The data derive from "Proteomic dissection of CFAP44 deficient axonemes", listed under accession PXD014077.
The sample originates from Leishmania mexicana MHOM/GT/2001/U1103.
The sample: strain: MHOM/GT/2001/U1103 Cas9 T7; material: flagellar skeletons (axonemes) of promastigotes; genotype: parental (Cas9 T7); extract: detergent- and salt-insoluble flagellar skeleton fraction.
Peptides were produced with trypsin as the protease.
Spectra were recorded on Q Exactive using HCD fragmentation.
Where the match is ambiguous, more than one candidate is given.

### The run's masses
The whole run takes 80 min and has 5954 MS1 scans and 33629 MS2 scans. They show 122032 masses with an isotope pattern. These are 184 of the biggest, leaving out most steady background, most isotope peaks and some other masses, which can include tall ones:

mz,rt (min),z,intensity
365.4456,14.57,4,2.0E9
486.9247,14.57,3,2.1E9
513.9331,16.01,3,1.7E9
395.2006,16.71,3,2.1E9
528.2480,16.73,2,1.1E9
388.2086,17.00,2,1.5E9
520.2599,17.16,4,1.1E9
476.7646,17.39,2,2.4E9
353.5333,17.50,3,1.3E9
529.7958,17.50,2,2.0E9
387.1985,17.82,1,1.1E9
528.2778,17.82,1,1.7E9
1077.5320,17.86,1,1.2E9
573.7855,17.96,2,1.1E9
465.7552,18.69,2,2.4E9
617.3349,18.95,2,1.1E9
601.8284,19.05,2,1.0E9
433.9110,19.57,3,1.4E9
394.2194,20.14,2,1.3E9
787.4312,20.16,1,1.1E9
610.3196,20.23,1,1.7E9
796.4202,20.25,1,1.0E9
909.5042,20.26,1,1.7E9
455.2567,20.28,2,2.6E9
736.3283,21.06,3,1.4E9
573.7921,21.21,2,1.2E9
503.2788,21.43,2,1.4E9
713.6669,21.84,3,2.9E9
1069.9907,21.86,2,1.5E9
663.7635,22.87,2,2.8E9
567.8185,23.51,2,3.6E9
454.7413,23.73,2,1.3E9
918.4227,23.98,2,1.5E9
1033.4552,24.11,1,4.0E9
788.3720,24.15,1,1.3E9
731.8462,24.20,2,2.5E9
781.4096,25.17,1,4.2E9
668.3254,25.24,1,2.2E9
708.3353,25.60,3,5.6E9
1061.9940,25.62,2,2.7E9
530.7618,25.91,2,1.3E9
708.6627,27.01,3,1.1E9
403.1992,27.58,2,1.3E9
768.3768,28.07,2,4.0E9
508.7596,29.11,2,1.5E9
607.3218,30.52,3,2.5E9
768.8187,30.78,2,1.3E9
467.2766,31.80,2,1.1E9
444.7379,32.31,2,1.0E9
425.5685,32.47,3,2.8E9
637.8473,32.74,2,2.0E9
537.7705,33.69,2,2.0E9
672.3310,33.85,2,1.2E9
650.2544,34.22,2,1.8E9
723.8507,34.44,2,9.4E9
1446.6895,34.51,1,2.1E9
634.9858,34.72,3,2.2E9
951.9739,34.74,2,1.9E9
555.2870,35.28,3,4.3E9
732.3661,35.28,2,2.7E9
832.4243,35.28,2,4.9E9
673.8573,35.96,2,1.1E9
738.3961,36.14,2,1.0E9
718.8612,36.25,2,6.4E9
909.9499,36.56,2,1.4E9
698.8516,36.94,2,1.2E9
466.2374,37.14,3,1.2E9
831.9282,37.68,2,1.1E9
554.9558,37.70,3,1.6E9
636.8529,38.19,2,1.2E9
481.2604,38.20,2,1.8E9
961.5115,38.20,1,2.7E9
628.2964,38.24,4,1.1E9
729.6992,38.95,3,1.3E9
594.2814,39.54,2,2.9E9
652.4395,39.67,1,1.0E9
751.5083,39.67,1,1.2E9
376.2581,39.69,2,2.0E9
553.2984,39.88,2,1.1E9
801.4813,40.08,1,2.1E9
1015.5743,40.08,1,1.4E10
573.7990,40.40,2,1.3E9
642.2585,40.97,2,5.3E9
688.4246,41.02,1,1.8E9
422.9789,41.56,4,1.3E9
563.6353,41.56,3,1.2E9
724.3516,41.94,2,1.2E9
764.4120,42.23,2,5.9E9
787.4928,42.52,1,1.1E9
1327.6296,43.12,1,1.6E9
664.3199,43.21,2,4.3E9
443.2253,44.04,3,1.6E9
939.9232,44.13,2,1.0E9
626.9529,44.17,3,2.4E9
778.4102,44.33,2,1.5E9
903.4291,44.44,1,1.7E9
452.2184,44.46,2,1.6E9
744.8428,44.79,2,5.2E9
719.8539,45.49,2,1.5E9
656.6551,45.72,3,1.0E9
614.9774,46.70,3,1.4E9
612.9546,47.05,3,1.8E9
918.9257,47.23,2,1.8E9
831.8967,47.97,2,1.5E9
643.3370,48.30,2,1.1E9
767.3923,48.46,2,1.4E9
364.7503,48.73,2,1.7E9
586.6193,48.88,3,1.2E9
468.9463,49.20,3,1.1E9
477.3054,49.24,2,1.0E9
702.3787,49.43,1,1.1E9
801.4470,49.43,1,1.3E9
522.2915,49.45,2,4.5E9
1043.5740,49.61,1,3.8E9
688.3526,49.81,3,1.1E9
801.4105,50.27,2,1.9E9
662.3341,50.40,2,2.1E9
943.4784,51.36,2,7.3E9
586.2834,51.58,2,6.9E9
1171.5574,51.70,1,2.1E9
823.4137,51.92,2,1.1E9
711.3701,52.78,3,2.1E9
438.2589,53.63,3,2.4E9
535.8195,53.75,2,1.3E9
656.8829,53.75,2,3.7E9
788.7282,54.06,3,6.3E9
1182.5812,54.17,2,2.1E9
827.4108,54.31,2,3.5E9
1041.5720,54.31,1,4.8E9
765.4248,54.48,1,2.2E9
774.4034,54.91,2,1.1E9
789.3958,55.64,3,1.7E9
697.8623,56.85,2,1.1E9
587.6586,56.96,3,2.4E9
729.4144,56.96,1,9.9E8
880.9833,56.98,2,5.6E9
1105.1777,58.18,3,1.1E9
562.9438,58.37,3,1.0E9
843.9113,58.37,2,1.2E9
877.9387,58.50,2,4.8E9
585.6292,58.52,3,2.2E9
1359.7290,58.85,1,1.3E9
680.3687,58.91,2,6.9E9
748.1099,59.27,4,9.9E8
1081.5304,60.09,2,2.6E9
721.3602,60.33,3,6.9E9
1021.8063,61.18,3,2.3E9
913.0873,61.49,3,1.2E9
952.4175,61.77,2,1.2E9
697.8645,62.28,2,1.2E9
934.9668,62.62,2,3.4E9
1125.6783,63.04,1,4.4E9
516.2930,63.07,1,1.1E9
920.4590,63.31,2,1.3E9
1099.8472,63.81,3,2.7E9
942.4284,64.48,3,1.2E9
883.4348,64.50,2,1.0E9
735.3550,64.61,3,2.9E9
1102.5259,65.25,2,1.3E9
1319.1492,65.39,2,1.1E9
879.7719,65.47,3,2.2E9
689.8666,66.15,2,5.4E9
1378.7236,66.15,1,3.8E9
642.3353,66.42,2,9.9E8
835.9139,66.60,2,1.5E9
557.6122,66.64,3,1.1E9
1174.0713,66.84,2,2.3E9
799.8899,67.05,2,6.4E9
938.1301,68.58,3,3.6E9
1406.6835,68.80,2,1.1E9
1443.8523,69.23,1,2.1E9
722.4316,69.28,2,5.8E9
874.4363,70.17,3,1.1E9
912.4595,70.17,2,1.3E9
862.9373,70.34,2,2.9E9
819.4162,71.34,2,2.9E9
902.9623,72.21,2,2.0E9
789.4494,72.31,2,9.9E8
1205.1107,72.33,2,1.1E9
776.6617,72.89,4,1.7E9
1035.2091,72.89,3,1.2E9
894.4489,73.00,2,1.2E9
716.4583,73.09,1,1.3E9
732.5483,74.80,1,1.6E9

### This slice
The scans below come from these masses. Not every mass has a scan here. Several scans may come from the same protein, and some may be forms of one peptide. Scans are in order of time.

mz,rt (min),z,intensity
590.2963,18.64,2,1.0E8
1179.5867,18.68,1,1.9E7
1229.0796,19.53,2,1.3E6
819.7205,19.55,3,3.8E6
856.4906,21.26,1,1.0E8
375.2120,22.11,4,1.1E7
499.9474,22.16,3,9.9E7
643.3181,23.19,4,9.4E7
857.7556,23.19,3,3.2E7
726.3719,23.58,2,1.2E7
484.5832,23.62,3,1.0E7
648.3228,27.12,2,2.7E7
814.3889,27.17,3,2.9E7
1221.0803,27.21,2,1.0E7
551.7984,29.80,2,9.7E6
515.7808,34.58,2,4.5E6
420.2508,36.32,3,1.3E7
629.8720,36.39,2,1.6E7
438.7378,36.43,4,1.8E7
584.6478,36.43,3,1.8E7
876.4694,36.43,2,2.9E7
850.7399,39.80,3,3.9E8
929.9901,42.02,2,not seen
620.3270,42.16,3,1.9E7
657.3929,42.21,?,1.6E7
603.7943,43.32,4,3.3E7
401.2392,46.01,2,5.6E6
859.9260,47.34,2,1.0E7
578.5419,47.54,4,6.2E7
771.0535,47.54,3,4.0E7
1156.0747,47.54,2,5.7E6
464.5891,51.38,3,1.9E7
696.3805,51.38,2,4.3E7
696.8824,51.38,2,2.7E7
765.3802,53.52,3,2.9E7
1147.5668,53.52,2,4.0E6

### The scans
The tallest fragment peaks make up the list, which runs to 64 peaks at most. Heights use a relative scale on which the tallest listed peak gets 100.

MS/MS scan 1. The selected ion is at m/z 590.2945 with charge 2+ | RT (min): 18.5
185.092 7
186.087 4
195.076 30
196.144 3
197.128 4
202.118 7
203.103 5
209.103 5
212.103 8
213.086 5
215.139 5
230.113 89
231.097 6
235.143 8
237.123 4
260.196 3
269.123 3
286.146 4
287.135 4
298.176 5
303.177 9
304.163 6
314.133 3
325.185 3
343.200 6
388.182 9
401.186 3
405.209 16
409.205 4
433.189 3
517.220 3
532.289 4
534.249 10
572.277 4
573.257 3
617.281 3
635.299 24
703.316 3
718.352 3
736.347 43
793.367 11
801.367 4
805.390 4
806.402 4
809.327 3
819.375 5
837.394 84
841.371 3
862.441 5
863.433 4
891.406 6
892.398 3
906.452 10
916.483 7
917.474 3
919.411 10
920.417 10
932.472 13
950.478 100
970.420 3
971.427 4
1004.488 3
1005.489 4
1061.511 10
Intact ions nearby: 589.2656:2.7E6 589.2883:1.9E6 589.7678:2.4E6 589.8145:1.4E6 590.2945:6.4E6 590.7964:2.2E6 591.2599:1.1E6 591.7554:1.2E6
Assigned peaks:
304.163 → y2 +ER
405.209 → y3 +T
534.249 → y4 +E
635.299 → y5 +T
736.347 → y6 +T
837.394 → y7 +T
950.478 → y8 +L
230.113 → b2 +TQ
343.200 → b3 +L
287.135 → y2-NH3
388.182 → y3-NH3
517.220 → y4-NH3
932.472 → y8-H2O
1061.511 → y9-NH3
212.103 → b2-H2O
213.086 → b2-NH3
325.185 → b3-H2O
202.118 → a2
185.092 → int(TT-H2O)
197.128 → int(LT-H2O)
203.103 → int(TT)
215.139 → int(LT)
231.097 → int(TE)
ID: TQLTTTETER
ID confidence: 0.99

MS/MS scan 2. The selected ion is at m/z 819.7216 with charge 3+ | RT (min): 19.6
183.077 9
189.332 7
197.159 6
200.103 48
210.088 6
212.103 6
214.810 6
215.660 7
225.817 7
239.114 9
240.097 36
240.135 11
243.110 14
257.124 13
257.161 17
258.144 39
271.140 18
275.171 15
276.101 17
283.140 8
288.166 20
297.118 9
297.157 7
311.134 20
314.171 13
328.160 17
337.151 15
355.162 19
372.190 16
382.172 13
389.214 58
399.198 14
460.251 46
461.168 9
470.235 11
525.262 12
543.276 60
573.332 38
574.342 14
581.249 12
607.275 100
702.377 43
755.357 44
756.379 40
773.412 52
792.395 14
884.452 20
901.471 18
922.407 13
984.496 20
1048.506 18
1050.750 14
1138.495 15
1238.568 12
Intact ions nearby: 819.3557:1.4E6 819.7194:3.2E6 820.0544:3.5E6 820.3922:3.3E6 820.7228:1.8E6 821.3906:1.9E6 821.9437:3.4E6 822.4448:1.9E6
Assigned peaks:
275.171 → y2 +QK
389.214 → y3 +N
460.251 → y4 +A
573.332 → y5 +L
702.377 → y6 +E
773.412 → y7 +A
901.471 → y8 +Q
1048.506 → y9 +M[+15.9949]
271.140 → b3 +AAQ
399.198 → b4 +Q
470.235 → b5 +A
257.161 → y2-H2O
258.144 → y2-NH3
372.190 → y3-NH3
884.452 → y8-NH3
382.172 → b4-NH3
314.171 → int(AEL)
328.160 → int(AQQ)
ID: AAQQAQTDHATNTAM[+15.9949]QAELANQK
ID confidence: 0.98

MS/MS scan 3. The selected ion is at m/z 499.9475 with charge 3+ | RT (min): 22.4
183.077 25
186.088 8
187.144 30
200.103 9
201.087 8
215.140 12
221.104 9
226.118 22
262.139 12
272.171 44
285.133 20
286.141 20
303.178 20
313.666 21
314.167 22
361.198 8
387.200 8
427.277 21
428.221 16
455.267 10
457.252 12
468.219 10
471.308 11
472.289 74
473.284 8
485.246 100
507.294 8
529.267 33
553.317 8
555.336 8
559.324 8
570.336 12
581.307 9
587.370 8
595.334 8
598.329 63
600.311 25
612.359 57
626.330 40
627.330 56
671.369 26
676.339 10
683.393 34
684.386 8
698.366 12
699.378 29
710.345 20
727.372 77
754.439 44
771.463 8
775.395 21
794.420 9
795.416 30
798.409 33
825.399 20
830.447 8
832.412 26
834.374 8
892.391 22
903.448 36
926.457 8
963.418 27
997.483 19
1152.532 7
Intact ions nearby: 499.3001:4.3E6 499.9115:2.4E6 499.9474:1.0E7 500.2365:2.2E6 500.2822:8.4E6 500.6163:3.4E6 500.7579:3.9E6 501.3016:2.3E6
Assigned peaks:
771.463 → y7
507.294 → y9++ +LE
671.369 → y12++ +QAE
485.246 → b4
598.329 → b5 +L
727.372 → b6 +E
798.409 → b7 +A
427.277 → y3-NH3
555.336 → y4-NH3
612.359 → y5-NH3
683.393 → y6-NH3
468.219 → b4-NH3
581.307 → b5-NH3
710.345 → b6-NH3
457.252 → a4
570.336 → a5
699.378 → a6
200.103 → int(AAG)
ID: RQAELEAAGQLRR
ID confidence: 0.99

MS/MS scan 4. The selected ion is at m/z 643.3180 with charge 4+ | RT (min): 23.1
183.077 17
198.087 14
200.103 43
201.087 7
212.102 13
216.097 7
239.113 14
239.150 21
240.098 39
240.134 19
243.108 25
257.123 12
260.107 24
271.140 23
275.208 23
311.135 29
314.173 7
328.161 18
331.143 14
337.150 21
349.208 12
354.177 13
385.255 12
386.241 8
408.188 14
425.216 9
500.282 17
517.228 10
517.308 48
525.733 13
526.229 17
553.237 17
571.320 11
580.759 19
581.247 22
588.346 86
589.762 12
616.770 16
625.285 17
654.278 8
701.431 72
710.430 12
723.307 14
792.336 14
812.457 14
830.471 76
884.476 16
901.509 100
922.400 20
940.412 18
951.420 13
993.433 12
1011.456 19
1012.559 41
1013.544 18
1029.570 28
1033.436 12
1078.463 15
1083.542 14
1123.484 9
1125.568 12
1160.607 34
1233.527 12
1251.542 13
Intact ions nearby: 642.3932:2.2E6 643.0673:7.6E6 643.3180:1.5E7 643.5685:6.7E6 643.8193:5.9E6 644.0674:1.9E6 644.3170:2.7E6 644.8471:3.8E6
Assigned peaks:
275.208 → y2 +KK
517.308 → y4 +NQ
588.346 → y5 +A
701.431 → y6 +L
830.471 → y7 +E
901.509 → y8 +A
1029.570 → y9 +Q
1160.607 → y10 +M
271.140 → b3 +AAQ
951.420 → b9
385.255 → y3-H2O
386.241 → y3-NH3
500.282 → y4-NH3
571.320 → y5-NH3
812.457 → y7-H2O
884.476 → y8-NH3
183.077 → int(AE-H2O)
198.087 → int(TN-H2O)
200.103 → int(AQ)
201.087 → int(AE)
216.097 → int(TN)
243.108 → int(NQ)
257.123 → int(QQ)
260.107 → int(MQ)
314.173 → int(AEL)
328.161 → int(AQQ)
331.143 → int(AMQ)
ID: AAQQAQTDHATNTAMQAELANQKK with an M+1 precursor
ID confidence: 0.85

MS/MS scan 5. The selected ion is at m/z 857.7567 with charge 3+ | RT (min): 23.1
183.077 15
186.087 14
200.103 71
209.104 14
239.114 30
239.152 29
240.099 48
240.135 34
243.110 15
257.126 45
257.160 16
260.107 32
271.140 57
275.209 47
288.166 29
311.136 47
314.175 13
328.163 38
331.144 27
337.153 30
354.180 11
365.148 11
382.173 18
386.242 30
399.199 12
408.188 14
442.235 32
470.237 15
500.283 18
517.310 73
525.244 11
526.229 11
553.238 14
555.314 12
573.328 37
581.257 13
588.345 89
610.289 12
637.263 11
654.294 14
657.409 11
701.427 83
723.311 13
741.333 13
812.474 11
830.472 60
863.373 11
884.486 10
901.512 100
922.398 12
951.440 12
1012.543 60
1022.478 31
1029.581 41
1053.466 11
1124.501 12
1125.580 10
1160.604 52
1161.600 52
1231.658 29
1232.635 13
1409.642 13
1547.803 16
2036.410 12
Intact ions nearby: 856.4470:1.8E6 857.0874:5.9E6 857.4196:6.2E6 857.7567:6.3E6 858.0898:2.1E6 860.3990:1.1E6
Assigned peaks:
275.209 → y2 +KK
517.310 → y4 +NQ
588.345 → y5 +A
701.427 → y6 +L
830.472 → y7 +E
901.512 → y8 +A
1029.581 → y9 +Q
1160.604 → y10 +M
1231.658 → y11 +A
1547.803 → y14 +TNT
271.140 → b3 +AAQ
399.199 → b4 +Q
470.237 → b5 +A
951.440 → b9
1022.478 → b10 +A
1409.642 → b14
386.242 → y3-NH3
500.283 → y4-NH3
812.474 → y7-H2O
884.486 → y8-NH3
1012.543 → y9-NH3
382.173 → b4-NH3
581.257 → b6-NH3
186.087 → int(AN)
200.103 → int(AQ)
209.104 → int(HA)
243.110 → int(NQ)
257.126 → int(QQ)
257.160 → int(QK)
260.107 → int(MQ)
328.163 → int(AQQ)
331.144 → int(AMQ)
1161.600 → y10 isotope
ID: AAQQAQTDHATNTAMQAELANQKK with an M+2 precursor
ID confidence: 0.95

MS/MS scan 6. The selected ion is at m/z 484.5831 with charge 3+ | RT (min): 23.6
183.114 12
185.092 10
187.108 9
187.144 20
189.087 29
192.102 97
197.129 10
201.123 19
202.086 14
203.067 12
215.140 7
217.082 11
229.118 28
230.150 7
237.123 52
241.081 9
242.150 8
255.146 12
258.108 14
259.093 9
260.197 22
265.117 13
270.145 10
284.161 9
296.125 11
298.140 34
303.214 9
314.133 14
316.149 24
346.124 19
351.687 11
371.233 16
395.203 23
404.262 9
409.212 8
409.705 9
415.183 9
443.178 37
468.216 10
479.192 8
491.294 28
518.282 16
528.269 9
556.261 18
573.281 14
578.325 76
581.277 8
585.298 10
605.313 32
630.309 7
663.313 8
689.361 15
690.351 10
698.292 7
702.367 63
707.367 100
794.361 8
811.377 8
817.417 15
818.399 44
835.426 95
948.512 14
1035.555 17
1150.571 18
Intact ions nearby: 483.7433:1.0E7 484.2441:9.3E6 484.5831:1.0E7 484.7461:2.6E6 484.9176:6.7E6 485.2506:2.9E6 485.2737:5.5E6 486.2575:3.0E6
Assigned peaks:
303.214 → y2 +KR
404.262 → y3 +T
491.294 → y4 +S
578.325 → y5 +S
707.367 → y6 +E
835.426 → y7 +Q
948.512 → y8 +L
1150.571 → y10 +DS
189.087 → b2 +ST
689.361 → y6-H2O
817.417 → y7-H2O
818.399 → y7-NH3
409.212 → y7-H2O++
409.705 → y7-NH3++
284.161 → b3-H2O
630.309 → b12-H2O++
298.140 → int(LDS-H2O)
316.149 → int(LDS)
ID: STLDSLQESSTKR
ID confidence: 0.99

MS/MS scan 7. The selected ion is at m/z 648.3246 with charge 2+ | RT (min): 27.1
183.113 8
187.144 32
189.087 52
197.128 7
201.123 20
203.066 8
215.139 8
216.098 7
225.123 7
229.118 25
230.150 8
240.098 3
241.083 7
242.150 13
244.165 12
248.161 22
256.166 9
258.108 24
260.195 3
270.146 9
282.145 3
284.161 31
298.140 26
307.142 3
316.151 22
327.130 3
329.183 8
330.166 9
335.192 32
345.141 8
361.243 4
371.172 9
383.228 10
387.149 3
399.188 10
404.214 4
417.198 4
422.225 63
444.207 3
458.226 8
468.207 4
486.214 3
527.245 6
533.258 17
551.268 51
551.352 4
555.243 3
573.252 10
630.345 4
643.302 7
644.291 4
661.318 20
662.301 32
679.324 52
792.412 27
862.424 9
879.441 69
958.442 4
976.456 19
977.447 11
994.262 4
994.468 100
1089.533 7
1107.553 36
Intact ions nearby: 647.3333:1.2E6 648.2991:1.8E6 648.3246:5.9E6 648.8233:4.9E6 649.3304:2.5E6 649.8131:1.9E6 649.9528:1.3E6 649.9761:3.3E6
Relative to scan 6, this peptide measures about 156.09 Da lighter. The peaks in common include that scan's b2. Moved by the same mass: scan 6's y4 to 335.192 (y3 here), y5 to 422.225 (y4 here), y6 to 551.268 (y5 here), y7 to 679.324 (y6 here), y8 to 792.412 (y7 here).
Assigned peaks:
248.161 → y2 +TK
335.192 → y3 +S
422.225 → y4 +S
551.268 → y5 +E
679.324 → y6 +Q
792.412 → y7 +L
879.441 → y8 +S
994.468 → y9 +D
1107.553 → y10 +L
189.087 → b2 +ST
417.198 → b4 +LD
230.150 → y2-H2O
404.214 → y4-H2O
533.258 → y5-H2O
661.318 → y6-H2O
662.301 → y6-NH3
976.456 → y9-H2O
977.447 → y9-NH3
1089.533 → y10-H2O
284.161 → b3-H2O
399.188 → b4-H2O
486.214 → b5-H2O
183.113 → int(SL-H2O)
187.144 → int(TL-CO)
197.128 → int(TL-H2O)
201.123 → int(SL)
203.066 → int(DS)
215.139 → int(TL)
229.118 → int(LD)
240.098 → int(QE-H2O)
242.150 → int(LQ)
258.108 → int(QE)
298.140 → int(LDS-H2O)
316.151 → int(LDS)
327.130 → int(QES-H2O)
329.183 → int(SLQ)
330.166 → int(TLD)
345.141 → int(QES)
444.207 → int(DSLQ)
458.226 → int(SLQE)
ID: STLDSLQESSTK
ID confidence: 0.90

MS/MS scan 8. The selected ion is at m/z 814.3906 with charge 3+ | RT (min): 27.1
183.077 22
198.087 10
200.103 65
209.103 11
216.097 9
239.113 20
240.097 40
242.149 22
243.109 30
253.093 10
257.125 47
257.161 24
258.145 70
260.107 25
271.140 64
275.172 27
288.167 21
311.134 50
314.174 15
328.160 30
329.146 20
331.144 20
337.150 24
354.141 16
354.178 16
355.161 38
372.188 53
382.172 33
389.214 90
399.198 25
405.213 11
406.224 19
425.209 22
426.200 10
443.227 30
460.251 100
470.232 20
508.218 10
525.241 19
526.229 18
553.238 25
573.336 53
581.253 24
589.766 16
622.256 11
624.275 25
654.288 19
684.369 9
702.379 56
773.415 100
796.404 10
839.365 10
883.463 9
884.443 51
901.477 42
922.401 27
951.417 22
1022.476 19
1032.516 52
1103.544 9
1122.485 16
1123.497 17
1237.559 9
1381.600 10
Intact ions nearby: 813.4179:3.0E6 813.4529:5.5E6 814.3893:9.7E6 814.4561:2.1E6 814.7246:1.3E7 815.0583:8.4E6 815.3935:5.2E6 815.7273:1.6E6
Relative to scan 2, the neutral mass is about 15.99 Da lighter. The peaks in common include scan 2's b5, y2, y3, y4, y5, y6, y7 and y8. Shifted by that mass: that scan's y9 to 1032.516.
Assigned peaks:
275.172 → y2 +QK
389.214 → y3 +N
460.251 → y4 +A
573.336 → y5 +L
702.379 → y6 +E
773.415 → y7 +A
901.477 → y8 +Q
1032.516 → y9 +M
1103.544 → y10 +A
271.140 → b3 +AAQ
399.198 → b4 +Q
470.232 → b5 +A
951.417 → b9
1022.476 → b10 +A
1237.559 → b12 +TN
257.161 → y2-H2O
258.145 → y2-NH3
372.188 → y3-NH3
443.227 → y4-NH3
684.369 → y6-H2O
883.463 → y8-H2O
884.443 → y8-NH3
382.172 → b4-NH3
198.087 → int(TN-H2O)
200.103 → int(AQ)
209.103 → int(HA)
216.097 → int(TN)
243.109 → int(NQ)
253.093 → int(DH)
257.125 → int(QQ)
260.107 → int(MQ)
311.134 → int(QAE-H2O)
328.160 → int(AQQ)
329.146 → int(QAE)
331.144 → int(AMQ)
354.141 → int(TDH)
ID: AAQQAQTDHATNTAMQAELANQK
ID confidence: 0.98

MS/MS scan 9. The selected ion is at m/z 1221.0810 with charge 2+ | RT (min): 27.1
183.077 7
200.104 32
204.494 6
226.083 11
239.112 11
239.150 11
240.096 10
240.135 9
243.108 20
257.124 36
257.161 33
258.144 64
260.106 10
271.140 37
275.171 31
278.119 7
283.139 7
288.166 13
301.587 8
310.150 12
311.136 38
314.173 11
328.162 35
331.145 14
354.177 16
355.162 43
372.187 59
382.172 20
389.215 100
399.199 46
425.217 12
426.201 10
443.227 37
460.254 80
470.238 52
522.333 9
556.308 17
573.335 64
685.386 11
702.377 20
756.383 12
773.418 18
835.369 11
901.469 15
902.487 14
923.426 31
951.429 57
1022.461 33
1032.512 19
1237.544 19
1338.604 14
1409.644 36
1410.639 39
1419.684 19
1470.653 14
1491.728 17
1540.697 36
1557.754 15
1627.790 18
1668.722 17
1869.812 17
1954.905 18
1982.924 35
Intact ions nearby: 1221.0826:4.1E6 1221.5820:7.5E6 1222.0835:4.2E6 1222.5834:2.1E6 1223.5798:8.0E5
The same neutral mass as scan 8, at another charge and at about the same time. The peaks in common include that scan's y2, y3, y4, y5, y6, y7, y8 and y9.
Assigned peaks:
275.171 → y2 +QK
389.215 → y3 +N
460.254 → y4 +A
573.335 → y5 +L
702.377 → y6 +E
773.418 → y7 +A
901.469 → y8 +Q
1032.512 → y9 +M
1419.684 → y13
1627.790 → y15 +HA
271.140 → b3 +AAQ
399.199 → b4 +Q
470.238 → b5 +A
951.429 → b9
1022.461 → b10 +A
1237.544 → b12 +TN
1338.604 → b13 +T
1409.644 → b14 +A
1540.697 → b15 +M
1668.722 → b16 +Q
257.161 → y2-H2O
258.144 → y2-NH3
372.187 → y3-NH3
443.227 → y4-NH3
556.308 → y5-NH3
756.383 → y7-NH3
1954.905 → y18-NH3
382.172 → b4-NH3
200.104 → int(AQ)
243.108 → int(NQ)
257.124 → int(QQ)
260.106 → int(MQ)
310.150 → int(HAT)
314.173 → int(AEL)
328.162 → int(AQQ)
331.145 → int(AMQ)
1410.639 → b14 isotope
ID: AAQQAQTDHATNTAMQAELANQK
ID confidence: 0.99

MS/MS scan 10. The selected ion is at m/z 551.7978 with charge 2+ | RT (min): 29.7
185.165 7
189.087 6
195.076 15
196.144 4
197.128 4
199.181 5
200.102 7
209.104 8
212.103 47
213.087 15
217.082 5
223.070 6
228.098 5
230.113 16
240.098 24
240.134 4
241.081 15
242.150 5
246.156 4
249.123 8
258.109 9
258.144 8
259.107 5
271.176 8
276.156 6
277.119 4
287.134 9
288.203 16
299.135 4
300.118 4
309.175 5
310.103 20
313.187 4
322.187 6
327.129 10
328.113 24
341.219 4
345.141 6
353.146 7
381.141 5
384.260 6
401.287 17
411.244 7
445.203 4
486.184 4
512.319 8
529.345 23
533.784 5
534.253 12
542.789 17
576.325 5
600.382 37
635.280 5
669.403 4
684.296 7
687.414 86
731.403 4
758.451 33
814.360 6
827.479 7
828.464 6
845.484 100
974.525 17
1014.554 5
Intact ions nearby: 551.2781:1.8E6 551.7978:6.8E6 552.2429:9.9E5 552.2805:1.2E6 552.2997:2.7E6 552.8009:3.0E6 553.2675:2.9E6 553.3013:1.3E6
Assigned peaks:
288.203 → y2 +LR
401.287 → y3 +L
529.345 → y4 +Q
600.382 → y5 +A
687.414 → y6 +S
758.451 → y7 +A
845.484 → y8 +S
974.525 → y9 +E
258.109 → b2 +QE
345.141 → b3 +S
271.176 → y2-NH3
384.260 → y3-NH3
512.319 → y4-NH3
669.403 → y6-H2O
827.479 → y8-H2O
828.464 → y8-NH3
240.098 → b2-H2O
241.081 → b2-NH3
327.129 → b3-H2O
328.113 → b3-NH3
486.184 → b5-NH3
684.296 → b7-H2O
230.113 → a2
542.789 → precursor-H2O++
189.087 → int(ES-CO)
200.102 → int(AQ)
217.082 → int(ES)
242.150 → int(QL)
287.134 → int(SAQ)
313.187 → int(AQL)
ID: QESASAQLLR
ID confidence: 0.99

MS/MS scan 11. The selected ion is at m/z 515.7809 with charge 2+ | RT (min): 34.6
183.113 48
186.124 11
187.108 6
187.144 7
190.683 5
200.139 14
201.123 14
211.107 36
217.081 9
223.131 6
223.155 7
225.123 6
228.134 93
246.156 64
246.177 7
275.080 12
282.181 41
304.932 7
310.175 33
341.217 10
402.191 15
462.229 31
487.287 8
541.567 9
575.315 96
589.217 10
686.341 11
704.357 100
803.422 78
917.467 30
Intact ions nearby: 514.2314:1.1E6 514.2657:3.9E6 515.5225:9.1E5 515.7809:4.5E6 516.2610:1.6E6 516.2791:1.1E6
Assigned peaks:
246.156 → y2 +AR
462.229 → y4 +SE
575.315 → y5 +L
704.357 → y6 +E
803.422 → y7 +V
917.467 → y8 +N
228.134 → b2 +LN
686.341 → y6-H2O
211.107 → b2-NH3
310.175 → b3-NH3
200.139 → a2
183.113 → int(LS-H2O)
201.123 → int(LS)
217.081 → int(SE)
ID: LNVELSEAR
ID confidence: 0.99

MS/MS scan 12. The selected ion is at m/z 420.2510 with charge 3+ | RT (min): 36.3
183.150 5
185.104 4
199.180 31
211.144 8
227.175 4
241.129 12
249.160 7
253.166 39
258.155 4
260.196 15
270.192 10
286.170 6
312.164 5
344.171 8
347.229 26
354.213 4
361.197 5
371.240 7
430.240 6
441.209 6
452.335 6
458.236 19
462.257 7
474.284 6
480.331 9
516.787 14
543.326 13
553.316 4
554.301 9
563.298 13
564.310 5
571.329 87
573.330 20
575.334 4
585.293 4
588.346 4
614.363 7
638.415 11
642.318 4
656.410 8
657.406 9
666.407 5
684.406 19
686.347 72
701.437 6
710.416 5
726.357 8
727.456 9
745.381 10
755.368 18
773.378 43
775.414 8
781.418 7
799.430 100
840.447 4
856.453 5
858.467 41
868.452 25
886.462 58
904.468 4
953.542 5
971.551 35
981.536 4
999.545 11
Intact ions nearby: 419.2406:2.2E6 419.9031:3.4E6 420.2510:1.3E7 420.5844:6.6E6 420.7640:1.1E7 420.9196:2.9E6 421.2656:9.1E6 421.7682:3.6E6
Assigned peaks:
260.196 → y2 +LK
347.229 → y3 +S
462.257 → y4 +D
575.334 → y5 +I
775.414 → y7 +AE
516.787 → y9++ +TR
573.330 → y10++ +L
227.175 → b2 +IL
684.406 → b6
999.545 → b9 +IDS
981.536 → b9-H2O
199.180 → a2
656.410 → a6
971.551 → a9
ID: ILTRAEIDSLK
ID confidence: 0.99

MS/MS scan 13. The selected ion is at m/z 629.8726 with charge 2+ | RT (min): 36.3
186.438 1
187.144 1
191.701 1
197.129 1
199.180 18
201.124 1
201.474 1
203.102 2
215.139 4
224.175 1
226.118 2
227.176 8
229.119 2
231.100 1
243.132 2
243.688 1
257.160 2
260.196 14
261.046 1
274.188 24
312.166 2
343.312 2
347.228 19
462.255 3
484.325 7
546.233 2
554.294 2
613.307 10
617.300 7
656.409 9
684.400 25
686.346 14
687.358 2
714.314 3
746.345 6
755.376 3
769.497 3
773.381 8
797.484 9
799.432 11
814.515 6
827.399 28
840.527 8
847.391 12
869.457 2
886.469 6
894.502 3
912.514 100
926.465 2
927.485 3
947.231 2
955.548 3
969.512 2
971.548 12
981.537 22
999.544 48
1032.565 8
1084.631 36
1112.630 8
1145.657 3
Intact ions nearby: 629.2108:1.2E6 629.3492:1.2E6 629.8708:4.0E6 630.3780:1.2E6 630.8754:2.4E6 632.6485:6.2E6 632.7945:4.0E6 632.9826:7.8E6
The same neutral mass as scan 12, in a different charge state and at about the same time. Recurring here: that scan's b2, b6, b9, y2, y3 and y4.
Assigned peaks:
260.196 → y2 +LK
347.228 → y3 +S
462.255 → y4 +D
1032.565 → y9
1145.657 → y10 +L
227.176 → b2 +IL
484.325 → b4 +TR
684.400 → b6 +AE
797.484 → b7 +I
912.514 → b8 +D
999.544 → b9 +S
1112.630 → b10 +L
687.358 → y6-NH3
894.502 → b8-H2O
981.537 → b9-H2O
199.180 → a2
656.409 → a6
769.497 → a7
971.548 → a9
1084.631 → a10
187.144 → int(LT-CO)
197.129 → int(LT-H2O)
201.124 → int(SL)
215.139 → int(LT)
229.119 → int(ID)
243.132 → int(EI)
ID: ILTRAEIDSLK
ID confidence: 0.99

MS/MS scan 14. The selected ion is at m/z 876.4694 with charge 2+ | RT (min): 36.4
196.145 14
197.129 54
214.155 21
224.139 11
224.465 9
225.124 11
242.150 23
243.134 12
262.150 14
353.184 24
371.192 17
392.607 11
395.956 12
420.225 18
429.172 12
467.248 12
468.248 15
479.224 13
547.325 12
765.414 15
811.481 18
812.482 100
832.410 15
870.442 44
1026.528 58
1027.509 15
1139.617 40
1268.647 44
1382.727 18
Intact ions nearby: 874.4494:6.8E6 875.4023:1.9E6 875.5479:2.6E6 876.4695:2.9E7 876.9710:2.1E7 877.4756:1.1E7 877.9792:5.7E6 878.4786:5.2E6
Assigned peaks:
870.442 → y7
1026.528 → y9 +GV
1139.617 → y10 +L
1268.647 → y11 +E
242.150 → b2 +QL
371.192 → b3 +E
224.139 → b2-H2O
225.124 → b2-NH3
353.184 → b3-H2O
467.248 → b4-NH3
765.414 → b7-H2O
214.155 → a2
243.134 → int(LE)
ID: QLELELGVHRTEAEK
ID confidence: 0.90

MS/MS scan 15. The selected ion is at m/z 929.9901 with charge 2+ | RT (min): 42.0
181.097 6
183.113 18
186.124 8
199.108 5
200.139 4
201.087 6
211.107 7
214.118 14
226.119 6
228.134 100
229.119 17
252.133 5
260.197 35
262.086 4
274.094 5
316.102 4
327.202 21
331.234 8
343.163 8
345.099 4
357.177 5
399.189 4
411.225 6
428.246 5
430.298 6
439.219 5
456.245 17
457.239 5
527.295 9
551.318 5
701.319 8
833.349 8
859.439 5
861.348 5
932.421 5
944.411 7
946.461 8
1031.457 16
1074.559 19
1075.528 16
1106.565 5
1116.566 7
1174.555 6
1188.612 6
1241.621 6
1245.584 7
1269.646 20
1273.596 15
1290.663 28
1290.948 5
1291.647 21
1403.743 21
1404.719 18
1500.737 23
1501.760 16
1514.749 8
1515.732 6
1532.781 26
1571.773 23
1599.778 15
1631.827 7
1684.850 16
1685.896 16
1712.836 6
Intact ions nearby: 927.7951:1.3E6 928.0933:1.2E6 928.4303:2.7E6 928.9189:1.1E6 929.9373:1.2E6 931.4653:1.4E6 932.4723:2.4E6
Compared with scan 11, the neutral mass is about 828.42 Da heavier. Shared peaks include that scan's b2. Moved by the same mass: scan 11's y2 to 1074.559 (y9 here), y4 to 1290.663 (y11 here), y5 to 1403.743 (y12 here), y6 to 1532.781 (y13 here), y7 to 1631.827 (y14 here).
Assigned peaks:
260.197 → y2 +LK
331.234 → y3 +A
430.298 → y4 +V
1074.559 → y9
1290.663 → y11 +SE
1403.743 → y12 +L
1532.781 → y13 +E
1631.827 → y14 +V
228.134 → b2 +LN
327.202 → b3 +V
456.245 → b4 +E
1269.646 → b11
1599.778 → b14 +C[+57.0215]VA
1712.836 → b15 +L
1273.596 → y11-NH3
1514.749 → y13-H2O
1515.732 → y13-NH3
211.107 → b2-NH3
439.219 → b4-NH3
551.318 → b5-H2O
200.139 → a2
186.124 → int(NV-CO)
201.087 → int(EA)
214.118 → int(NV)
229.119 → int(VE)
343.163 → int(NVE)
ID: LNVELSEARQEC[+57.0215]VALK
ID confidence: 0.99

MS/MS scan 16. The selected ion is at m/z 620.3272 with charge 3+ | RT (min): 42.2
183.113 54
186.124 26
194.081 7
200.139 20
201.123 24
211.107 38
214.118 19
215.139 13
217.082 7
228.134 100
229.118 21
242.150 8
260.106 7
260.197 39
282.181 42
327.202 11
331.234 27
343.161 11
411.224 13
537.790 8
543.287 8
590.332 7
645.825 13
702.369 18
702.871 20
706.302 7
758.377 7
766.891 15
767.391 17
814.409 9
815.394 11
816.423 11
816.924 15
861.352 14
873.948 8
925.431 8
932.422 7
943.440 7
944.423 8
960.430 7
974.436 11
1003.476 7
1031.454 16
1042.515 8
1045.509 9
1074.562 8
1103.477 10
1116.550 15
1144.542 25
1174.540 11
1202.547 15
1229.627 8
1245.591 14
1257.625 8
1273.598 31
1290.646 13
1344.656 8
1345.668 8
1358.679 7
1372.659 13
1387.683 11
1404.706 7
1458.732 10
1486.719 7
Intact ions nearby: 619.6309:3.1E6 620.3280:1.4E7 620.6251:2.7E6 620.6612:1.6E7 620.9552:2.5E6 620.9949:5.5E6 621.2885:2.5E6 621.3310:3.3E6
The same neutral mass as scan 15, at another charge and at about the same time. Shared peaks include that scan's b2, b3, y2, y3, y9 and y11.
Assigned peaks:
260.197 → y2 +LK
331.234 → y3 +A
590.332 → y5 +C[+57.0215]V
1074.562 → y9
537.790 → y9++
1290.646 → y11 +SE
645.825 → y11++
702.369 → y12++ +L
766.891 → y13++ +E
816.423 → y14++ +V
228.134 → b2 +LN
327.202 → b3 +V
758.377 → y13-NH3++
211.107 → b2-NH3
767.391 → b7-H2O
200.139 → a2
343.161 → int(NVE)
702.871 → y12++ isotope
816.924 → y14++ isotope
ID: LNVELSEARQEC[+57.0215]VALK
ID confidence: 0.99

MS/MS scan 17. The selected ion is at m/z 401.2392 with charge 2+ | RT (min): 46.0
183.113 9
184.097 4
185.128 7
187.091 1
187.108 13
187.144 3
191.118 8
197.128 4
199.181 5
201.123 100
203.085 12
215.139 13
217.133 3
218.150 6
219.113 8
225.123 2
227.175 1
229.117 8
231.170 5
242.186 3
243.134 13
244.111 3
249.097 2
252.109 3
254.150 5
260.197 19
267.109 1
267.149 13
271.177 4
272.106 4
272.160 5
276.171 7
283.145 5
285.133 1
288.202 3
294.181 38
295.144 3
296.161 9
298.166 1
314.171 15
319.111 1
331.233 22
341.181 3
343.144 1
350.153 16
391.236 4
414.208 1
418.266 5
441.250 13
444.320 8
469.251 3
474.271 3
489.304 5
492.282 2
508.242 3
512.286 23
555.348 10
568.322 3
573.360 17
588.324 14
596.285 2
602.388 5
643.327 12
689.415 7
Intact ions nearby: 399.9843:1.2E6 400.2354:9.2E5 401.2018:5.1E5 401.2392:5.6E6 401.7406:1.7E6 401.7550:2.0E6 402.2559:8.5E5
Assigned peaks:
260.197 → y2 +LK
331.233 → y3 +A
444.320 → y4 +I
573.360 → y5 +E
229.117 → b2 +DL
242.186 → y2-H2O
555.348 → y5-H2O
201.123 → a2
296.161 → int(EIA-H2O)
314.171 → int(EIA)
ID: DLEIALK
ID confidence: 0.60
Further peaks fit a co-eluting peptide: LSLASLAK, 2+, precursor 401.75. Ions: y2 218.150, y4 418.266, y5 489.304, y6 602.388, y7 689.415

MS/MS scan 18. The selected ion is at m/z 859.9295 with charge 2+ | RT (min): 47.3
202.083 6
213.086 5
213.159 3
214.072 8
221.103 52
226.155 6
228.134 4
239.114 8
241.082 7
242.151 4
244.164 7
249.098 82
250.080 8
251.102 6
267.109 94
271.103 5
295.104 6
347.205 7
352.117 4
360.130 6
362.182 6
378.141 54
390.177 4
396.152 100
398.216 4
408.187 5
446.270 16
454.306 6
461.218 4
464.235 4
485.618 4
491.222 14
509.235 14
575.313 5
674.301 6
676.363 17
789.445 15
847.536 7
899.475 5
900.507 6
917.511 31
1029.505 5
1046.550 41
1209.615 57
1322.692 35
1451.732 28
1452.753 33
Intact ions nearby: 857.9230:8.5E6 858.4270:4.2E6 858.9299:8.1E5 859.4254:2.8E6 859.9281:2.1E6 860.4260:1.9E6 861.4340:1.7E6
Assigned peaks:
347.205 → y3 +TAR
446.270 → y4 +V
575.313 → y5 +E
676.363 → y6 +T
789.445 → y7 +L
917.511 → y8 +Q
1046.550 → y9 +E
1209.615 → y10 +Y
1322.692 → y11 +L
1451.732 → y12 +E
267.109 → b2 +EH
396.152 → b3 +E
509.235 → b4 +L
249.098 → b2-H2O
378.141 → b3-H2O
491.222 → b4-H2O
239.114 → a2
242.151 → int(QL)
ID: EHELYEQLTEVTAR with an M+1 precursor
ID confidence: 0.99

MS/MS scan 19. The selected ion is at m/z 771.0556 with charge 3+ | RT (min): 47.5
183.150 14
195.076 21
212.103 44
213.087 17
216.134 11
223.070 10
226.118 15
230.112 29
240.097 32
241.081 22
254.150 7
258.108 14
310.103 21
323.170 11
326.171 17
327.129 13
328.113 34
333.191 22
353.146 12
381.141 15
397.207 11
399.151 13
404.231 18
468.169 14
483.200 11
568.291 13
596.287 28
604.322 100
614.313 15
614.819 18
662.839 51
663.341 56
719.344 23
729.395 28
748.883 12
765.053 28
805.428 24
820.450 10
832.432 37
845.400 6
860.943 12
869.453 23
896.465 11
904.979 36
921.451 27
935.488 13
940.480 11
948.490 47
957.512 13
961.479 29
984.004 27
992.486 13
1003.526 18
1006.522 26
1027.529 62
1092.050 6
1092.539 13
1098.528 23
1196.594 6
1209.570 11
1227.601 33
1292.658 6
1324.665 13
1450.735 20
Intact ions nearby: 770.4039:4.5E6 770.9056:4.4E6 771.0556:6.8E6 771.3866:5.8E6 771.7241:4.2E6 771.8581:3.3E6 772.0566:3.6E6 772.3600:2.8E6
Assigned peaks:
604.322 → y5
719.344 → y6 +D
832.432 → y7 +L
961.479 → y8 +E
1098.528 → y9 +H
1227.601 → y10 +E
748.883 → y12++ +LR
805.428 → y13++ +L
869.453 → y14++ +Q
904.979 → y15++ +A
948.490 → y16++ +S
984.004 → y17++ +A
1027.529 → y18++ +S
1092.050 → y19++ +E
258.108 → b2 +QE
1209.570 → y10-H2O
860.943 → y14-NH3++
896.465 → y15-NH3++
240.097 → b2-H2O
241.081 → b2-NH3
327.129 → b3-H2O
328.113 → b3-NH3
399.151 → b4-NH3
1196.594 → b11-NH3
845.400 → b15-H2O++
230.112 → a2
765.053 → precursor-H2O+++
ID: QESASAQLLREHELDMNALR
ID confidence: 0.99

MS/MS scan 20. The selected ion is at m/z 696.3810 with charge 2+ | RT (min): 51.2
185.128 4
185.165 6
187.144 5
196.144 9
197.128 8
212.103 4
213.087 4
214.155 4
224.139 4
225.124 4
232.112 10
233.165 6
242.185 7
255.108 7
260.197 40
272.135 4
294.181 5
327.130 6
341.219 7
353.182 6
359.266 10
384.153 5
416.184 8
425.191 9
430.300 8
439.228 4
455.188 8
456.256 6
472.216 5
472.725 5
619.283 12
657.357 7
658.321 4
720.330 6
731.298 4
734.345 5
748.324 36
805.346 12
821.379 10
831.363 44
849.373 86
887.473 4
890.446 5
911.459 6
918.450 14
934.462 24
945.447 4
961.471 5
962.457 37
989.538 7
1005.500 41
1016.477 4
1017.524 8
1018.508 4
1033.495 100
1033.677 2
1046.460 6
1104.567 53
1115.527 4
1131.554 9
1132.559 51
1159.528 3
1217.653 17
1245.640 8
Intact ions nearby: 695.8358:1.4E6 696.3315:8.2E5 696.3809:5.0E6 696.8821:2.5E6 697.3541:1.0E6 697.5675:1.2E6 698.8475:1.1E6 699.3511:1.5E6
Assigned peaks:
260.197 → y2 +LK
359.266 → y3 +V
430.300 → y4 +A
272.135 → b2 +DR
472.216 → b4 +EA
619.283 → b5 +F
748.324 → b6 +E
849.373 → b7 +T
425.191 → b7++
962.457 → b8 +I
1033.495 → b9 +A
1132.559 → b10 +V
1245.640 → b11 +L
242.185 → y2-H2O
255.108 → b2-NH3
384.153 → b3-NH3
455.188 → b4-NH3
731.298 → b6-NH3
831.363 → b7-H2O
416.184 → b7-H2O++
472.725 → b8-H2O++
1016.477 → b9-NH3
1115.527 → b10-NH3
720.330 → a6
821.379 → a7
934.462 → a8
1005.500 → a9
1104.567 → a10
1217.653 → a11
185.128 → int(IA)
ID: DREAFETIAVLK
ID confidence: 0.99

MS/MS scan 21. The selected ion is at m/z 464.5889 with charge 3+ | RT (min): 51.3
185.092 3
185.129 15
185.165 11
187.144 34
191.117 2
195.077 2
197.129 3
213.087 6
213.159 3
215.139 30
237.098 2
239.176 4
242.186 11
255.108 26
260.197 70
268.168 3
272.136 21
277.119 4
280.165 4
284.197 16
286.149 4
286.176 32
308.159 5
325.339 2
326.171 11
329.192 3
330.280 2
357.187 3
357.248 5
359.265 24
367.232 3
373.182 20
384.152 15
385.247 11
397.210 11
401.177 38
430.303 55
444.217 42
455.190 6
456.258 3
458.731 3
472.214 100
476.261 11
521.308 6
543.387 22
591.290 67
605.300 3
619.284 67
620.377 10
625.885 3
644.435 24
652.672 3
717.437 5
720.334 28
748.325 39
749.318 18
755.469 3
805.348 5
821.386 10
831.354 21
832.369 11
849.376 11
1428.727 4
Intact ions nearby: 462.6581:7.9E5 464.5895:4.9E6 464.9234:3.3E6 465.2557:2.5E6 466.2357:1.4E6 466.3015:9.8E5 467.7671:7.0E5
The same neutral mass as scan 20, at another charge and at about the same time. The peaks in common include that scan's b2, b4, b5, b6, b7, y2, y3 and y4.
Assigned peaks:
260.197 → y2 +LK
359.265 → y3 +V
430.303 → y4 +A
543.387 → y5 +I
644.435 → y6 +T
272.136 → b2 +DR
401.177 → b3 +E
472.214 → b4 +A
619.284 → b5 +F
748.325 → b6 +E
849.376 → b7 +T
242.186 → y2-H2O
755.469 → y7-H2O
255.108 → b2-NH3
384.152 → b3-NH3
455.190 → b4-NH3
373.182 → a3
444.217 → a4
591.290 → a5
720.334 → a6
185.129 → int(IA)
185.165 → int(VL-CO)
187.144 → int(TI-CO)
197.129 → int(TI-H2O)
213.159 → int(VL)
215.139 → int(TI)
268.168 → int(TIA-H2O)
277.119 → int(FE)
284.197 → int(IAV)
286.149 → int(RE)
286.176 → int(TIA)
357.187 → int(REA)
385.247 → int(TIAV)
ID: DREAFETIAVLK
ID confidence: 0.99

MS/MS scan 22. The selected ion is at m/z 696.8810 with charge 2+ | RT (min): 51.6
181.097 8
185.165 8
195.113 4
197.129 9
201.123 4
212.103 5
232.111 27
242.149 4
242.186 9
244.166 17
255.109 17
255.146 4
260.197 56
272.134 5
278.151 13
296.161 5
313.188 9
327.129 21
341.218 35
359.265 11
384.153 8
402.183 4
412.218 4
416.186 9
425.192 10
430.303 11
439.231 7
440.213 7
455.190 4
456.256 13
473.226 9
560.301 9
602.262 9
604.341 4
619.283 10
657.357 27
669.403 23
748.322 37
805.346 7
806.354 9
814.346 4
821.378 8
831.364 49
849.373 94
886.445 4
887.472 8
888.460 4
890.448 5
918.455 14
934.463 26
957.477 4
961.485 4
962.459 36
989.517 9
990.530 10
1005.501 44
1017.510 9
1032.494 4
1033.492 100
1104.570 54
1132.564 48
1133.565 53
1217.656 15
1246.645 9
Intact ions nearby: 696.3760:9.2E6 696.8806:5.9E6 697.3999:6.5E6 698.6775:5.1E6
Assigned peaks:
260.197 → y2 +LK
359.265 → y3 +V
430.303 → y4 +A
272.134 → b2 +DR
619.283 → b5 +EAF
748.322 → b6 +E
849.373 → b7 +T
425.192 → b7++
962.459 → b8 +I
1033.492 → b9 +A
1132.564 → b10 +V
242.186 → y2-H2O
255.109 → b2-NH3
384.153 → b3-NH3
455.190 → b4-NH3
602.262 → b5-NH3
831.364 → b7-H2O
416.186 → b7-H2O++
821.378 → a7
934.463 → a8
1005.501 → a9
1104.570 → a10
1133.565 → b10 isotope
ID: DREAFETIAVLK with an M+1 precursor
ID confidence: 0.99

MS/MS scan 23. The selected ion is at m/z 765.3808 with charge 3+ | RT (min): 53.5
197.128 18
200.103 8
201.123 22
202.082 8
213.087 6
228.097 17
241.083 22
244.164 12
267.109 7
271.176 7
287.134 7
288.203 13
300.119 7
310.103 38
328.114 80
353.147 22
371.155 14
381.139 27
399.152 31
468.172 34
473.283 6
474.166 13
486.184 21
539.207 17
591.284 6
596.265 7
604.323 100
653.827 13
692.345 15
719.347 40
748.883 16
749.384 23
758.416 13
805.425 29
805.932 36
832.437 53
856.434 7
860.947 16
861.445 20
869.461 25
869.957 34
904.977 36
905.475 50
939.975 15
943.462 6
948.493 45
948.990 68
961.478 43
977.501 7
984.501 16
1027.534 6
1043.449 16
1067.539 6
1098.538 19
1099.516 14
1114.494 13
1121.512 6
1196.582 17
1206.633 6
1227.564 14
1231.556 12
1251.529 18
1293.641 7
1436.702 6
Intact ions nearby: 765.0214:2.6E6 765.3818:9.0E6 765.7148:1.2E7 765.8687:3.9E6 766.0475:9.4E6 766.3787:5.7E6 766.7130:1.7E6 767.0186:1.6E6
Compared with scan 19, this peptide measures about 17.02 Da lighter. Shared peaks include scan 19's y8, y9, y12++, y13++, y14++, y15++, y16++ and y18++. Shifted by that mass: that scan's b2 to 241.083.
Assigned peaks:
288.203 → y2 +LR
473.283 → y4 +NA
604.323 → y5 +M
719.347 → y6 +D
832.437 → y7 +L
961.478 → y8 +E
1098.538 → y9 +H
1227.564 → y10 +E
692.345 → y11++ +R
748.883 → y12++ +L
805.425 → y13++ +L
869.461 → y14++ +Q
904.977 → y15++ +A
948.493 → y16++ +S
1027.534 → y18++ +SA
241.083 → b2 +[-17.0265]-QE
328.114 → b3 +S
399.152 → b4 +A
486.184 → b5 +S
1067.539 → b10
1196.582 → b11 +E
271.176 → y2-NH3
943.462 → y8-H2O
860.947 → y14-NH3++
939.975 → y16-NH3++
310.103 → b3-H2O
381.139 → b4-H2O
468.172 → b5-H2O
539.207 → b6-H2O
213.087 → a2
300.119 → a3
371.155 → a4
200.103 → int(AQ)
267.109 → int(EH)
287.134 → int(SAQ)
749.384 → y12++ isotope
805.932 → y13++ isotope
861.445 → y14-NH3++ isotope
869.957 → y14++ isotope
905.475 → y15++ isotope
948.990 → y16++ isotope
ID: [-17.0265]-QESASAQLLREHELDMNALR
ID confidence: 0.99

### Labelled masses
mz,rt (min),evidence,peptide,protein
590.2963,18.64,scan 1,TQLTTTETER,Uncharacterized protein (E9ATW8)
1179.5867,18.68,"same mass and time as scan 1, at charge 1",TQLTTTETER,Uncharacterized protein (E9ATW8)
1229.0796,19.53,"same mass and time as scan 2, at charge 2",AAQQAQTDHATNTAM[+15.9949]QAELANQK,Uncharacterized protein (E9ATW8)
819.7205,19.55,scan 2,AAQQAQTDHATNTAM[+15.9949]QAELANQK,Uncharacterized protein (E9ATW8)
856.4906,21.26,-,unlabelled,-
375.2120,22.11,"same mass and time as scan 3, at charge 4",RQAELEAAGQLRR,Uncharacterized protein (E9ATW8)
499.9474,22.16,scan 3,RQAELEAAGQLRR,Uncharacterized protein (E9ATW8)
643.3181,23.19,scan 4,AAQQAQTDHATNTAMQAELANQKK with an M+1 precursor,Uncharacterized protein (E9ATW8)
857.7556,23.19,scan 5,AAQQAQTDHATNTAMQAELANQKK with an M+2 precursor,Uncharacterized protein (E9ATW8)
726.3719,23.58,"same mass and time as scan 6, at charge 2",STLDSLQESSTKR,Uncharacterized protein (E9ATW8)
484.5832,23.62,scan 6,STLDSLQESSTKR,Uncharacterized protein (E9ATW8)
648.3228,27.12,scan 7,STLDSLQESSTK,Uncharacterized protein (E9ATW8)
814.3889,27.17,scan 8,AAQQAQTDHATNTAMQAELANQK,Uncharacterized protein (E9ATW8)
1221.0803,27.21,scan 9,AAQQAQTDHATNTAMQAELANQK,Uncharacterized protein (E9ATW8)
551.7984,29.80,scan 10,QESASAQLLR,Uncharacterized protein (E9ATW8)
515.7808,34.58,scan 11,LNVELSEAR,Uncharacterized protein (E9ATW8)
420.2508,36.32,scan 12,ILTRAEIDSLK,Uncharacterized protein (E9ATW8)
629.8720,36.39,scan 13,ILTRAEIDSLK,Uncharacterized protein (E9ATW8)
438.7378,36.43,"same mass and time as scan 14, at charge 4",QLELELGVHRTEAEK,Uncharacterized protein (E9ATW8)
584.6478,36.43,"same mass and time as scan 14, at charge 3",QLELELGVHRTEAEK,Uncharacterized protein (E9ATW8)
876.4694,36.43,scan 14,QLELELGVHRTEAEK,Uncharacterized protein (E9ATW8)
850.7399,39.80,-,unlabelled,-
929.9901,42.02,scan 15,LNVELSEARQEC[+57.0215]VALK,Uncharacterized protein (E9ATW8)
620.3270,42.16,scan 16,LNVELSEARQEC[+57.0215]VALK,Uncharacterized protein (E9ATW8)
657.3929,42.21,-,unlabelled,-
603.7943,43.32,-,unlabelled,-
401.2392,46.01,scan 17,DLEIALK (uncertain),"Uncharacterized protein (E9ATW8), if the peptide is right"
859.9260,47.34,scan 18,EHELYEQLTEVTAR with an M+1 precursor,Uncharacterized protein (E9ATW8)
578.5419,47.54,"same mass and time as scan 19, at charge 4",QESASAQLLREHELDMNALR,Uncharacterized protein (E9ATW8)
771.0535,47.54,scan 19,QESASAQLLREHELDMNALR,Uncharacterized protein (E9ATW8)
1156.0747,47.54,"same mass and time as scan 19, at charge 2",QESASAQLLREHELDMNALR,Uncharacterized protein (E9ATW8)
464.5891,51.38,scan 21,DREAFETIAVLK,Uncharacterized protein (E9ATW8)
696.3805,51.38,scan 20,DREAFETIAVLK,Uncharacterized protein (E9ATW8)
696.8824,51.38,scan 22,DREAFETIAVLK with an M+1 precursor,Uncharacterized protein (E9ATW8)
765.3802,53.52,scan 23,[-17.0265]-QESASAQLLREHELDMNALR,Uncharacterized protein (E9ATW8)
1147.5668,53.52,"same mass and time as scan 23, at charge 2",[-17.0265]-QESASAQLLREHELDMNALR,Uncharacterized protein (E9ATW8)

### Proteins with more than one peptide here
- Scans 1, 2, 3, 4, 5, 6, 7, 8, 9, 10, 11, 12, 13, 14, 15, 16, 18, 19, 20, 21, 22 and 23: 14 peptides of Uncharacterized protein (LMXM_36_5340, E9ATW8). These scans cover residues 286-298, 324-354, 364-387, 408-418, 432-443, 449-478 and 483-509 of its 863 residues. Scan 17 may belong here too.